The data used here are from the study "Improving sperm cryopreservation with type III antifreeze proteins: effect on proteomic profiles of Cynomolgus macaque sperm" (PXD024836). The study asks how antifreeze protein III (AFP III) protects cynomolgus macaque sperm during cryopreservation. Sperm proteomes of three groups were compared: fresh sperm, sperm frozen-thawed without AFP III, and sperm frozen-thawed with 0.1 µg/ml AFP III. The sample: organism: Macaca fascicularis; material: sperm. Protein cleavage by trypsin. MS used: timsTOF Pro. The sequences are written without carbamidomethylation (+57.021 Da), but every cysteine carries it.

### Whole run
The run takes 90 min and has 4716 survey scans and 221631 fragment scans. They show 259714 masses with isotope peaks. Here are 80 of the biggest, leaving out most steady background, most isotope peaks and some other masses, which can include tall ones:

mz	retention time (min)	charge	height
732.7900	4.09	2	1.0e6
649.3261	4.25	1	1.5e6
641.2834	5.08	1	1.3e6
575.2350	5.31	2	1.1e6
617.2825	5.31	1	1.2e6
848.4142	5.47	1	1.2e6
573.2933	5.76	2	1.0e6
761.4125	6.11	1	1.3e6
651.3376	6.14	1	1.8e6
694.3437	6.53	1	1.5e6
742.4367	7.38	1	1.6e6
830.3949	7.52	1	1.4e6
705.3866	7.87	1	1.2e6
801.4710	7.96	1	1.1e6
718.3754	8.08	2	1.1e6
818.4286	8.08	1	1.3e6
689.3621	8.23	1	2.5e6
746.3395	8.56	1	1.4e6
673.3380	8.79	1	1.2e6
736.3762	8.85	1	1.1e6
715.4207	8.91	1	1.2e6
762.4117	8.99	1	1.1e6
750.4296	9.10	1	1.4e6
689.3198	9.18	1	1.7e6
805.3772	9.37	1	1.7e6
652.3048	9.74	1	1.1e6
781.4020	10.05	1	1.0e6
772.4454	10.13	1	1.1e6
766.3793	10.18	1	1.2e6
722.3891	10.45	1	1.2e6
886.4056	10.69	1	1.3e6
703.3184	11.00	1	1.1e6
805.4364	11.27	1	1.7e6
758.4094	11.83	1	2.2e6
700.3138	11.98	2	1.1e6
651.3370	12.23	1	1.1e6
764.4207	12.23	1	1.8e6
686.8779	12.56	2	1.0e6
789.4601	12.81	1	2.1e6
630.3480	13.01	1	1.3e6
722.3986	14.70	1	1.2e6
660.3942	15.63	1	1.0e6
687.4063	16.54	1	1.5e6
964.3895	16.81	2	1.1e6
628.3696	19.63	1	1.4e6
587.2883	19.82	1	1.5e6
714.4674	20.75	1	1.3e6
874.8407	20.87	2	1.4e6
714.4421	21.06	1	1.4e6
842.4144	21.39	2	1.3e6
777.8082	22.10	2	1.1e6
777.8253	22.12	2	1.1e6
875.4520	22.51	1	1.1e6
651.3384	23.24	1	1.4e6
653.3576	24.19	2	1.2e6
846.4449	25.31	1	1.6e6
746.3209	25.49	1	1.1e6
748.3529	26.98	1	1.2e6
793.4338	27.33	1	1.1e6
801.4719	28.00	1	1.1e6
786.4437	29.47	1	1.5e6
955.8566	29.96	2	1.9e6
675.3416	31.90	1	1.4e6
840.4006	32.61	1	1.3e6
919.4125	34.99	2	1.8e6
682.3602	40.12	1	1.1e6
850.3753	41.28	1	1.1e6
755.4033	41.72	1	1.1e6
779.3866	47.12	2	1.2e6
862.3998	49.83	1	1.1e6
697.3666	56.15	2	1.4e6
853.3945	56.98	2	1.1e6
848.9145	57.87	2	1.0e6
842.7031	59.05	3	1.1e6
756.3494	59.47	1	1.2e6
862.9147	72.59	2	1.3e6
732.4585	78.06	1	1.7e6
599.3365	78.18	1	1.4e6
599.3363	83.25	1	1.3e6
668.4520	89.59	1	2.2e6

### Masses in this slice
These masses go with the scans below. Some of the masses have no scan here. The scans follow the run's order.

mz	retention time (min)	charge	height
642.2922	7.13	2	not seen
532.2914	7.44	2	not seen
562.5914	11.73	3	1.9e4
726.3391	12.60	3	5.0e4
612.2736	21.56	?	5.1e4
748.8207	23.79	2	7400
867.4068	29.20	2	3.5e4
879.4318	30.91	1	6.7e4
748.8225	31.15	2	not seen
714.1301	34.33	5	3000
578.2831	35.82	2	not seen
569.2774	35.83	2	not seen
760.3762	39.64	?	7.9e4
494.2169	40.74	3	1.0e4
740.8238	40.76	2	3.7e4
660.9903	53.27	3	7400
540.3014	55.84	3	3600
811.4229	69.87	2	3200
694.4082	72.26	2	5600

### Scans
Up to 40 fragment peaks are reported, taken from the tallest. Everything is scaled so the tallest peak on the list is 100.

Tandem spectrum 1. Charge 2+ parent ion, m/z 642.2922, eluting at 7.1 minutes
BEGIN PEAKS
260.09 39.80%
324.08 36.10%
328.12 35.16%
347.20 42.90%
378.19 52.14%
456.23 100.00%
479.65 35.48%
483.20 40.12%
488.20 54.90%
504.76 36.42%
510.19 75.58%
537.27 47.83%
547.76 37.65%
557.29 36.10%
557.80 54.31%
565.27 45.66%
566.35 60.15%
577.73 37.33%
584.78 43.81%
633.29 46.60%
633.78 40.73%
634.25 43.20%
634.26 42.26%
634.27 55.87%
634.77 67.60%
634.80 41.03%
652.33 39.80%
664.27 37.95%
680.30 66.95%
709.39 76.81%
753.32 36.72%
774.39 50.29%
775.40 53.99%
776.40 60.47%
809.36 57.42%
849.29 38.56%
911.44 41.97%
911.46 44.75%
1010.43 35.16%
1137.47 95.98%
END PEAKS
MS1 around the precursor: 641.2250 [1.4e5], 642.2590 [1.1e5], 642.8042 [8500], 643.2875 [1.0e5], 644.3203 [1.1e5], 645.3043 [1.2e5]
Ion assignments:
- 347.20: y(3) +AEK
- 774.39: y(7)
- 911.46: y(8) +H
- 456.23: y(8)++
- 584.78: y(11)++ +AGE
- 510.19: b(5)
- 680.30: b(7) +GL
- 1137.47: b(11)
- 633.29: parent-H2O++
- 633.78: parent-NH3++
Best hit: DAGEHGLQEAEK
Chance of being right: 0.99

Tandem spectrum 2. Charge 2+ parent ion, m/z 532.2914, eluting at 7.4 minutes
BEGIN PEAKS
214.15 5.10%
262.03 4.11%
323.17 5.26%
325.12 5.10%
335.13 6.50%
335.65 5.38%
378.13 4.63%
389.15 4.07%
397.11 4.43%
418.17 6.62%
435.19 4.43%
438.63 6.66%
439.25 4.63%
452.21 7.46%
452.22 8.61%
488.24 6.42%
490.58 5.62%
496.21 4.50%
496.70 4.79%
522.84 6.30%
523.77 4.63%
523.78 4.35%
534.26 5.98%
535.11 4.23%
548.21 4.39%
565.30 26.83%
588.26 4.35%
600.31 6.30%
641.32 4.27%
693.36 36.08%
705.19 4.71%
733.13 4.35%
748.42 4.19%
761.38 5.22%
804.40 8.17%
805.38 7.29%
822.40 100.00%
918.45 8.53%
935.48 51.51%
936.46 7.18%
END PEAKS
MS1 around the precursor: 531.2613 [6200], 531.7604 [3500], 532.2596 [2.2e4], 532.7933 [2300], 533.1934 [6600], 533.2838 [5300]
Ion assignments:
- 452.22: y(3) +YNR
- 565.30: y(4) +L
- 693.36: y(5) +Q
- 822.40: y(6) +E
- 935.48: y(7) +L
- 435.19: y(3)-NH3
- 805.38: y(6)-NH3
- 918.45: y(7)-NH3
- 523.78: parent-NH3++
Best hit: KLEQLYNR
Chance of being right: 0.95

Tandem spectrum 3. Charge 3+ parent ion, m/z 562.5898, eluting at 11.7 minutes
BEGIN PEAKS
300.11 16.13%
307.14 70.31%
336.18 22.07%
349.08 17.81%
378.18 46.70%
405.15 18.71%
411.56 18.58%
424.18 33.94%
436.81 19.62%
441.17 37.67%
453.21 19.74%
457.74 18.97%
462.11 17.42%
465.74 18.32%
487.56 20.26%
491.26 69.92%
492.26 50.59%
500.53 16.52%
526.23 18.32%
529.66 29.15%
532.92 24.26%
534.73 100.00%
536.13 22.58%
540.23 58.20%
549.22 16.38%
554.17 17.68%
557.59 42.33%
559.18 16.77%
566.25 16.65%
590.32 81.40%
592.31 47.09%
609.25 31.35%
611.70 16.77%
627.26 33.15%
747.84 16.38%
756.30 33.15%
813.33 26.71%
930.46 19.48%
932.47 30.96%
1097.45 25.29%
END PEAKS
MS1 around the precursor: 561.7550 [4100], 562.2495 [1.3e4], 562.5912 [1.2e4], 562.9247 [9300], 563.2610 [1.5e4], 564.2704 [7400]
Ion assignments:
- 307.14: y(2) +CK
- 378.18: y(3) +A
- 491.26: y(4) +L
- 590.32: y(5) +V
- 930.46: y(9)
- 465.74: y(9)++
- 441.17: b(4)
- 540.23: b(5) +V
- 627.26: b(6) +S
- 756.30: b(7) +E
- 813.33: b(8) +G
- 747.84: y(14)-NH3++
- 609.25: b(6)-H2O
- 453.21: internal SEHV
Best hit: SSEHVSEGET(-h2o)AVLACK
Chance of being right: 0.55
Competing matches: SSEHVSEGE(-h2o)TAVLACK, probability 0.30
Localization is not certain.

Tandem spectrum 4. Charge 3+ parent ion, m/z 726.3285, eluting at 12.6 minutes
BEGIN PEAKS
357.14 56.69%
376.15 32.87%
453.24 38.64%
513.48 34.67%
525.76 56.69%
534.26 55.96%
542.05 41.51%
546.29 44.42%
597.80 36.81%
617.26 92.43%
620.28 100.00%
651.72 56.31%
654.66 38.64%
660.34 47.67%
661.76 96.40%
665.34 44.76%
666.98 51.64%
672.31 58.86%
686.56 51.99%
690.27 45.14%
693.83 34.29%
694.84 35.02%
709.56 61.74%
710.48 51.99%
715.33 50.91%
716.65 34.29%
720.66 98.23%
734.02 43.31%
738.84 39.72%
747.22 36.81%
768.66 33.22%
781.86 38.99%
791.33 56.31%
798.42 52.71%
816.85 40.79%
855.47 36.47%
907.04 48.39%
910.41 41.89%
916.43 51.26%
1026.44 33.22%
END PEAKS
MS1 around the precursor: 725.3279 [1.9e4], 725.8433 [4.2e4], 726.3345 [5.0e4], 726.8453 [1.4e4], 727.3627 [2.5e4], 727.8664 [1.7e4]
Ion assignments:
- 376.15: y(3) +GHY
- 617.26: y(6) +PGS
- 791.33: y(8) +SS
- 661.76: y(13)++
- 690.27: y(14)++ +G
- 816.85: y(17)++ +PGV
- 855.47: b(10)
- 693.83: b(15)++
- 525.76: b(12)-NH3++
- 720.66: parent-NH3+++
Best hit: KGSSGKPGVGPDGDFSSPGSGHY
Chance of being right: 0.60

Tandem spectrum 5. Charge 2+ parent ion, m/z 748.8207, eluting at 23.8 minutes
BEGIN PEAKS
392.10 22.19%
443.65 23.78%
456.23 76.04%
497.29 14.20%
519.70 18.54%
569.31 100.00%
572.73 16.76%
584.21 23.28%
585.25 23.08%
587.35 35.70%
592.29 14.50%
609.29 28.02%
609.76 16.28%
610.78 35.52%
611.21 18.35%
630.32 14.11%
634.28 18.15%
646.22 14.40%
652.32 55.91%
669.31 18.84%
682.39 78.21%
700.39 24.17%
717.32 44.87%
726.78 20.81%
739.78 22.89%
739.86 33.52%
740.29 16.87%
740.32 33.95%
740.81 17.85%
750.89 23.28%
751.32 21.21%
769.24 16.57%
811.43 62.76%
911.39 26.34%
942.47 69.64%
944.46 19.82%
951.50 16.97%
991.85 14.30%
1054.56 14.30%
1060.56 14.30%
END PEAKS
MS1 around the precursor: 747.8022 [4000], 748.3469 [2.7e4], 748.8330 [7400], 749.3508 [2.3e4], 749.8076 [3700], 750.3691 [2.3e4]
Ion assignments:
- 456.23: y(4)
- 569.31: y(5) +L
- 682.39: y(6) +L
- 811.43: y(7) +E
- 942.47: y(8) +M
Best hit: YDEM(ox)MELLGSHR
Chance of being right: 0.90

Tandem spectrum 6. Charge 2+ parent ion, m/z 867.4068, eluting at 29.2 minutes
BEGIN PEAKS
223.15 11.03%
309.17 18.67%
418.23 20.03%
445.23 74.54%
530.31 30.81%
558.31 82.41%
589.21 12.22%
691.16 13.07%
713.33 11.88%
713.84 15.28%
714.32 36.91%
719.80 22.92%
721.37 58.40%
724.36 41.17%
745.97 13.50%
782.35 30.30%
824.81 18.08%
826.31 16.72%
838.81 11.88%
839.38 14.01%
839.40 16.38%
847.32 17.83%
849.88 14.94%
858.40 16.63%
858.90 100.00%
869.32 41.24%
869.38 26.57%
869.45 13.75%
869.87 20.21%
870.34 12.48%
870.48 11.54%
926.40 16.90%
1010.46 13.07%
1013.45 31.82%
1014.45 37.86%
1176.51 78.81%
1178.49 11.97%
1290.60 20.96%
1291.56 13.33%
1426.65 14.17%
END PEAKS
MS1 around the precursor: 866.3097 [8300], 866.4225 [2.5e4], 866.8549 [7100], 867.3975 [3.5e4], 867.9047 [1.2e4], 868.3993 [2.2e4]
Ion assignments:
- 724.36: y(6)
- 839.38: y(7) +D
- 926.40: y(8) +S
- 1013.45: y(9) +S
- 1176.51: y(10) +Y
- 1426.65: y(12) +HI
- 713.84: y(12)++
- 782.35: y(13)++ +H
- 445.23: b(4)
- 558.31: b(5) +I
- 721.37: b(6) +Y
- 1010.46: b(9) +SSD
- 530.31: a(5)
- 858.40: parent-H2O++
- 858.90: parent-NH3++
- 1014.45: y(9) isotope
Best hit: LGHHIYSSDSSFEVR
Chance of being right: 0.99

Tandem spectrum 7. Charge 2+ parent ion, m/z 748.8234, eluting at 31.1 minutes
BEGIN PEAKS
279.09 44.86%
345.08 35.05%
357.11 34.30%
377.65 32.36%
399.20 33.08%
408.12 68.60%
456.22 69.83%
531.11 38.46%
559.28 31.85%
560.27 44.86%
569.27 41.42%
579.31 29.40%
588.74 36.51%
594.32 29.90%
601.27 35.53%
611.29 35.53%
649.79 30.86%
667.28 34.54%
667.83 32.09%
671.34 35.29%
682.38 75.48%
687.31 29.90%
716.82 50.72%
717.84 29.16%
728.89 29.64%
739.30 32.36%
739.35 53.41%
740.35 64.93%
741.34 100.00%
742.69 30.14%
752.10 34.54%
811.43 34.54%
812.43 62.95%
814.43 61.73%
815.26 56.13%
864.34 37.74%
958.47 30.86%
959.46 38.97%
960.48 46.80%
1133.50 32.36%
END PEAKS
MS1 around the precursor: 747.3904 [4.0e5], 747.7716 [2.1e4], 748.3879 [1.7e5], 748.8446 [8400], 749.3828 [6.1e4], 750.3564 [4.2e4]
Same precursor as scan 5, but 7 min later. A modification may sit on another residue here, which would move the fragments between the two sites. Shared peaks include that scan's y(4), y(6) and y(7).
Ion assignments:
- 399.20: y(3) +SHR
- 456.22: y(4) +G
- 682.38: y(6) +LL
- 811.43: y(7) +E
- 958.47: y(8) +M(ox)
- 667.28: y(11)++ +DEM
- 279.09: b(2) +YD
- 815.26: b(6)
- 601.27: y(10)-NH3++
- 716.82: parent-CH4SO++
Best hit: YDEMM(ox)ELLGSHR
Chance of being right: 0.90
Competing matches: YDEM(ox)MELLGSHR, probability 0.05
Localization is not certain.

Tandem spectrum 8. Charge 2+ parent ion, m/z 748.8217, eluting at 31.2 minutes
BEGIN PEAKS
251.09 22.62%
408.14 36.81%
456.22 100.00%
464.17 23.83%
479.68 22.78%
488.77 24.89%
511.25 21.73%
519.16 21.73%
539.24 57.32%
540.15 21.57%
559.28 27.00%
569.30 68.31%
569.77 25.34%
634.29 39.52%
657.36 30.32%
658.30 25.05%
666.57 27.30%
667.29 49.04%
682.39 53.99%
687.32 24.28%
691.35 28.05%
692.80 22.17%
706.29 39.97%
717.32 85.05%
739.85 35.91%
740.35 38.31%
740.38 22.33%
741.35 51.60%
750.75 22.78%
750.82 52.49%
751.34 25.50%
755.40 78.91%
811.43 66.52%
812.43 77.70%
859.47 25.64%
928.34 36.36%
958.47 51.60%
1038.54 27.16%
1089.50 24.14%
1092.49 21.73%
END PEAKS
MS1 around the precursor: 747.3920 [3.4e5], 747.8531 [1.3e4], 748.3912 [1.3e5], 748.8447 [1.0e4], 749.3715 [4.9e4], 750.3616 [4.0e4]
Same precursor as scan 5, but 7 min later. A modification may sit on another residue here, which would move the fragments between the two sites. The peaks in common include that scan's y(4), y(5), y(6) and y(7).
Ion assignments:
- 456.22: y(4)
- 569.30: y(5) +L
- 682.39: y(6) +L
- 811.43: y(7) +E
- 958.47: y(8) +M(ox)
- 1089.50: y(9) +M
- 667.29: y(11)++ +DE
- 408.14: b(3) +YDE
- 928.34: b(7)
- 251.09: a(2)
Best hit: YDEMM(ox)ELLGSHR
Chance of being right: 0.98

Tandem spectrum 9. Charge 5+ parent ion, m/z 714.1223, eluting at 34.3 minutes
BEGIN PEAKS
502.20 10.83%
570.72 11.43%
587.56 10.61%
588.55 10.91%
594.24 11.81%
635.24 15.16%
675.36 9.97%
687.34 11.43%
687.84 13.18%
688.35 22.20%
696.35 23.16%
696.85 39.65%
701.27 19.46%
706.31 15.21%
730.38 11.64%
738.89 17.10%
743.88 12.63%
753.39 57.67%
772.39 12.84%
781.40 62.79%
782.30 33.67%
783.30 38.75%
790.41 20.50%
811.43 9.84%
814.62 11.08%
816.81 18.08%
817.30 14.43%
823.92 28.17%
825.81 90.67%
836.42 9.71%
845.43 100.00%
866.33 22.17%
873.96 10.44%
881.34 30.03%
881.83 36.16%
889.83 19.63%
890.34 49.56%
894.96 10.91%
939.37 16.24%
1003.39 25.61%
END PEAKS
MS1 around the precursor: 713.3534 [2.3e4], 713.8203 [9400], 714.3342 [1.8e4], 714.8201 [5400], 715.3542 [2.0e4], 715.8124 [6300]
Ion assignments:
- 706.31: y(6)
- 866.33: y(7) +C
- 1003.39: y(8) +H
- 502.20: y(8)++
- 570.72: y(9)++ +H
- 635.24: y(10)++ +E
- 782.30: y(12)++ +YM
- 825.81: y(13)++ +S
- 939.37: y(15)++ +VQ
- 696.35: b(12)++
- 781.40: b(14)++ +IG
- 845.43: b(15)++ +Q
- 894.96: b(16)++ +V
- 816.81: y(13)-H2O++
- 817.30: y(13)-NH3++
- 881.34: y(14)-NH3++
- 687.34: b(12)-H2O++
- 687.84: b(12)-NH3++
- 743.88: b(13)-H2O++
- 772.39: b(14)-H2O++
- 836.42: b(15)-H2O++
- 881.83: y(14)-NH3++ isotope
Best hit: ENAHDK(carb)IRPISSIGQVQSYMEHHCNNSTDR
Chance of being right: 0.25
Competing matches: (carb)-ENAHDKIRPISSIGQVQSYMEHHCNNSTDR, probability 0.05
Localization is not certain.

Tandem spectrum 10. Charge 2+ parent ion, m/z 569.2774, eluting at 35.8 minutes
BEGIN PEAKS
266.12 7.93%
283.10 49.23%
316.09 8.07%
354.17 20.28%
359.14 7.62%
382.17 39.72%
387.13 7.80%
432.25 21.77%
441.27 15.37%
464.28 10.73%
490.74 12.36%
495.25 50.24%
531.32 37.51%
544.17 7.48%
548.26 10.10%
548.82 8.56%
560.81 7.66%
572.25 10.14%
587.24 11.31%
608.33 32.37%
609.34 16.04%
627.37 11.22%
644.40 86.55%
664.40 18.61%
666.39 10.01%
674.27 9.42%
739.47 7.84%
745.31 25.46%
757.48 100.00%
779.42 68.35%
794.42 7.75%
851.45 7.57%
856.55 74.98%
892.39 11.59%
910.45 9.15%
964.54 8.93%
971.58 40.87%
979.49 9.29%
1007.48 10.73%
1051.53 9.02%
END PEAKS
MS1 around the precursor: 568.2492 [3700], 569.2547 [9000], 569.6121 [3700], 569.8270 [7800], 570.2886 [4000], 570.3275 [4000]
Ion assignments:
- 464.28: y(4)
- 664.40: y(6) +SL
- 779.42: y(7) +D
- 910.45: y(8) +M
- 979.49: y(9) +S(-h2o)
- 359.14: b(4)
- 674.27: b(7) +DSL
- 745.31: b(8) +A
- 892.39: b(9) +F
Best hit: SAS(-h2o)MDSLAFVK
Chance of being right: 0.60
Competing matches: S(-h2o)ASMDSLAFVK, probability 0.25
Localization is not certain.

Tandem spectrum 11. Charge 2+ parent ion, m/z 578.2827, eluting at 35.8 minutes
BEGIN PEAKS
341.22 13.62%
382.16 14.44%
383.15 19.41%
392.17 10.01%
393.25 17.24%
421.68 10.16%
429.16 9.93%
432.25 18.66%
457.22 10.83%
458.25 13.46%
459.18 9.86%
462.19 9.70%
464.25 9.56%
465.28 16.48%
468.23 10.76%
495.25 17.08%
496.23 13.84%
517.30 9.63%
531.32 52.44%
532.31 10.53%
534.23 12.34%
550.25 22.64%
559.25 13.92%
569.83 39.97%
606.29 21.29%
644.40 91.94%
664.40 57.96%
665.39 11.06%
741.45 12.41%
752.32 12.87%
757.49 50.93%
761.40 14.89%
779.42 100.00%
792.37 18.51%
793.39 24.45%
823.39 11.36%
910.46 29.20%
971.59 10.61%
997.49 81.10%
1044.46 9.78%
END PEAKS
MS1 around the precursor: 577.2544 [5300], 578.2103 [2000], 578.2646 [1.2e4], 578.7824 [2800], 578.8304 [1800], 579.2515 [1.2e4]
Ion assignments:
- 393.25: y(3) +FVK
- 664.40: y(6) +SLA
- 779.42: y(7) +D
- 910.46: y(8) +M
- 997.49: y(9) +S
Best hit: SASMDSLAFVK
Chance of being right: 0.99

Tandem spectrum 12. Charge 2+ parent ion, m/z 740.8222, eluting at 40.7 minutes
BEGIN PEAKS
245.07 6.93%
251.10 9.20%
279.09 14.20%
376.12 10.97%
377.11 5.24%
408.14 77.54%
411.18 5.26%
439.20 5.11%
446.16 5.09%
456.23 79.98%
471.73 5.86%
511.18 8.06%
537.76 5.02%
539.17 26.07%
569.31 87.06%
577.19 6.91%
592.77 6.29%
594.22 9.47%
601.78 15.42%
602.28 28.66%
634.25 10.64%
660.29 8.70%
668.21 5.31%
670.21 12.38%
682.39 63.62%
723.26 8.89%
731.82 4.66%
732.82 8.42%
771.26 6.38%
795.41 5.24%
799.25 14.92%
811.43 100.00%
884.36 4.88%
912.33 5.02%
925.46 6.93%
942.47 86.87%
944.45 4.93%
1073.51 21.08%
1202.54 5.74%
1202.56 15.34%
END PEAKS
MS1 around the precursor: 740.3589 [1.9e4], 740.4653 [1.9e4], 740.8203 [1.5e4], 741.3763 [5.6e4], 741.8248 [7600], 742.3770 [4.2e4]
Relative to scan 5, this peptide measures about 16.00 Da lighter. Recurring here: scan 5's y(4), y(5), y(6), y(7) and y(8).
Ion assignments:
- 456.23: y(4)
- 569.31: y(5) +L
- 682.39: y(6) +L
- 811.43: y(7) +E
- 942.47: y(8) +M
- 471.73: y(8)++
- 1073.51: y(9) +M
- 1202.56: y(10) +E
- 601.78: y(10)++
- 279.09: b(2) +YD
- 408.14: b(3) +E
- 539.17: b(4) +M
- 670.21: b(5) +M
- 799.25: b(6) +E
- 912.33: b(7) +L
- 439.20: y(4)-NH3
- 592.77: y(10)-H2O++
- 251.10: a(2)
- 511.18: a(4)
- 771.26: a(6)
- 731.82: parent-H2O++
- 245.07: internal DE
- 376.12: internal DEM
Best hit: YDEMMELLGSHR
Chance of being right: 0.99

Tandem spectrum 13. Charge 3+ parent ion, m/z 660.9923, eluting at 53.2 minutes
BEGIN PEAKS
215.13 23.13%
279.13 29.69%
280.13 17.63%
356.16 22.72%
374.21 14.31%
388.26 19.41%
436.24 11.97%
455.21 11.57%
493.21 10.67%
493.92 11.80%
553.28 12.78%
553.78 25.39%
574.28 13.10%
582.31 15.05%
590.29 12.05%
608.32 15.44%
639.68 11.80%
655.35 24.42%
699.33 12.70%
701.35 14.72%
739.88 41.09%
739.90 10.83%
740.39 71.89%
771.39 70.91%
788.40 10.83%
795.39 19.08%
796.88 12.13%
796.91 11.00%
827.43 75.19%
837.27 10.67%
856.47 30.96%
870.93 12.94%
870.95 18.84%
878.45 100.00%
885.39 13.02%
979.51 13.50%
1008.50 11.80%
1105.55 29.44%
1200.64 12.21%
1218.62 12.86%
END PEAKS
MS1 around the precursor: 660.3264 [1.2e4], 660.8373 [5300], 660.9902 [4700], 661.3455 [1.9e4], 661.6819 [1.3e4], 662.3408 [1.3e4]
Ion assignments:
- 279.13: y(2) +PY
- 1008.50: y(8)
- 1105.55: y(9) +P
- 553.28: y(9)++
- 1218.62: y(10) +I
- 739.88: y(12)++ +PY
- 1200.64: y(10)-H2O
- 795.39: y(13)-H2O++
- 356.16: b(3)-H2O
- 215.13: a(2)
- 374.21: internal PYI
- 699.33: internal PHYTSL
- 740.39: y(12)++ isotope
Best hit: ELMEPYIPHYTSLKPY
Chance of being right: 0.90

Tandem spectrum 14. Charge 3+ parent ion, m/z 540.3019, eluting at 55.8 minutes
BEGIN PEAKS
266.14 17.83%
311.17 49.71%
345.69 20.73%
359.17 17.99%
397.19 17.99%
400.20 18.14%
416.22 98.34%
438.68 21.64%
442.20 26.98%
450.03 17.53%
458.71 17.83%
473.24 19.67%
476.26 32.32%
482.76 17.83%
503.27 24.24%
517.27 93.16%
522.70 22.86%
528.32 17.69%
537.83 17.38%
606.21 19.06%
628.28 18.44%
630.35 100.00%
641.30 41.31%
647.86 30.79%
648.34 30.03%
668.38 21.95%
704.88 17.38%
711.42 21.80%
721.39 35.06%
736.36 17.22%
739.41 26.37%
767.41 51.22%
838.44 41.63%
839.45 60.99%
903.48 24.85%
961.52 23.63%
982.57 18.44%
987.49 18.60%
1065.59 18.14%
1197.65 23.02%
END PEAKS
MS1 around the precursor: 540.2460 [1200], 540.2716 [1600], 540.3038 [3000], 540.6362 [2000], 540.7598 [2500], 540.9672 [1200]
Ion assignments:
- 416.22: y(4)
- 517.27: y(5) +T
- 630.35: y(6) +L
- 767.41: y(7) +H
- 838.44: y(8) +A
- 476.26: y(9)++ +L
- 647.86: y(12)++ +VML
- 704.88: y(13)++ +N
- 311.17: internal PNV
- 442.20: internal PNVM
Best hit: IPNVMLLAHLTPGSR
Chance of being right: 0.99

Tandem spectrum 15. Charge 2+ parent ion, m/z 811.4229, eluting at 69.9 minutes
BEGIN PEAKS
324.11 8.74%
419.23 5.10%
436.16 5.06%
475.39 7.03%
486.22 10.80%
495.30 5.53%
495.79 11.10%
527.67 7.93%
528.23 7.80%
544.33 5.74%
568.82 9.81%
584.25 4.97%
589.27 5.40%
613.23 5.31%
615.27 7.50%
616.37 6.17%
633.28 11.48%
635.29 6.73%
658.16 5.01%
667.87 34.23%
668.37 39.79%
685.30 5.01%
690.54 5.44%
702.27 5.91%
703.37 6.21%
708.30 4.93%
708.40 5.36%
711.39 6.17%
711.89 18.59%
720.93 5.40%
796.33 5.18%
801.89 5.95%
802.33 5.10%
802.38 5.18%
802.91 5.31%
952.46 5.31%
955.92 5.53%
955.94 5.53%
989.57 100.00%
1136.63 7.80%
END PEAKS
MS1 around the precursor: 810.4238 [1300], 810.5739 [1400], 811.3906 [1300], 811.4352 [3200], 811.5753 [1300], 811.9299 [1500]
Ion assignments:
- 616.37: y(5)
- 989.57: y(8) +PYL
- 495.30: y(8)++
- 1136.63: y(9) +F
- 568.82: y(9)++
- 667.87: y(11)++ +PT
- 711.39: y(12)++ +S
- 486.22: b(5)
- 633.28: b(6) +F
- 615.27: b(6)-H2O
- 802.91: parent-NH3++
- 668.37: y(11)++ isotope
Best hit: AESPTFPYLNTLLR
Chance of being right: 0.90

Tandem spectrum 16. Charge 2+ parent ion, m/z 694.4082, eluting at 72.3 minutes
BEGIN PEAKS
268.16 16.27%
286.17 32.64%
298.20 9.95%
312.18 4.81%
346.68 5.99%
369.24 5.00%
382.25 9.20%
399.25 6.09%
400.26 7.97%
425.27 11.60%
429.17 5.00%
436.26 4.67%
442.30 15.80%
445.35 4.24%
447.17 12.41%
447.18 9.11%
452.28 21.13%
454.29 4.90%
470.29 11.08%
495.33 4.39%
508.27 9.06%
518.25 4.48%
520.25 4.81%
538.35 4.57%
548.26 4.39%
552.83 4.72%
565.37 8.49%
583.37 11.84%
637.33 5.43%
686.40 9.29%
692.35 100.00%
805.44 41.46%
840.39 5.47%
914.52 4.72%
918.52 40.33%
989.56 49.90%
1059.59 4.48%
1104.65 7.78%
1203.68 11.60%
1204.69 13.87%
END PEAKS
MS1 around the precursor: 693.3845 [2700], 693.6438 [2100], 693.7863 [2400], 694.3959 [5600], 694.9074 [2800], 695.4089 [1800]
Ion assignments:
- 508.27: y(4)
- 692.35: y(6) +PS
- 346.68: y(6)++
- 805.44: y(7) +L
- 918.52: y(8) +L
- 989.56: y(9) +A
- 1203.68: y(11) +TL
- 286.17: b(3) +AIT
- 399.25: b(4) +L
- 470.29: b(5) +A
- 583.37: b(6) +L
- 268.16: b(3)-H2O
- 452.28: b(5)-H2O
- 565.37: b(6)-H2O
- 442.30: a(5)
- 447.18: internal PSDF
- 1204.69: y(11) isotope
Best hit: AITLALLPSDFVK
Chance of being right: 0.99

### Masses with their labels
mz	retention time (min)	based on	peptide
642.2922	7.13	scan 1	DAGEHGLQEAEK
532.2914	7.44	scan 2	KLEQLYNR
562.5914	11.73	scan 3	SSEHVSEGET(-h2o)AVLACK (site uncertain)
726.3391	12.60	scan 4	KGSSGKPGVGPDGDFSSPGSGHY (uncertain)
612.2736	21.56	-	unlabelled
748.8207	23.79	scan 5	YDEM(ox)MELLGSHR
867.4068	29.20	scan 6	LGHHIYSSDSSFEVR
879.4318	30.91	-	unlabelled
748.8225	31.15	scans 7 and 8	YDEMM(ox)ELLGSHR
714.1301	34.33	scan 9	ENAHDK(carb)IRPISSIGQVQSYMEHHCNNSTDR (only a guess)
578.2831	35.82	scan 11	SASMDSLAFVK
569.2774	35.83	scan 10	SAS(-h2o)MDSLAFVK (site uncertain)
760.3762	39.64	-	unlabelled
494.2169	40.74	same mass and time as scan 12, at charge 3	YDEMMELLGSHR
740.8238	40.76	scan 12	YDEMMELLGSHR
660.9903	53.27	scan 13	ELMEPYIPHYTSLKPY
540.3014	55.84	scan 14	IPNVMLLAHLTPGSR
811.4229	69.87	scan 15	AESPTFPYLNTLLR
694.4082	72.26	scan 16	AITLALLPSDFVK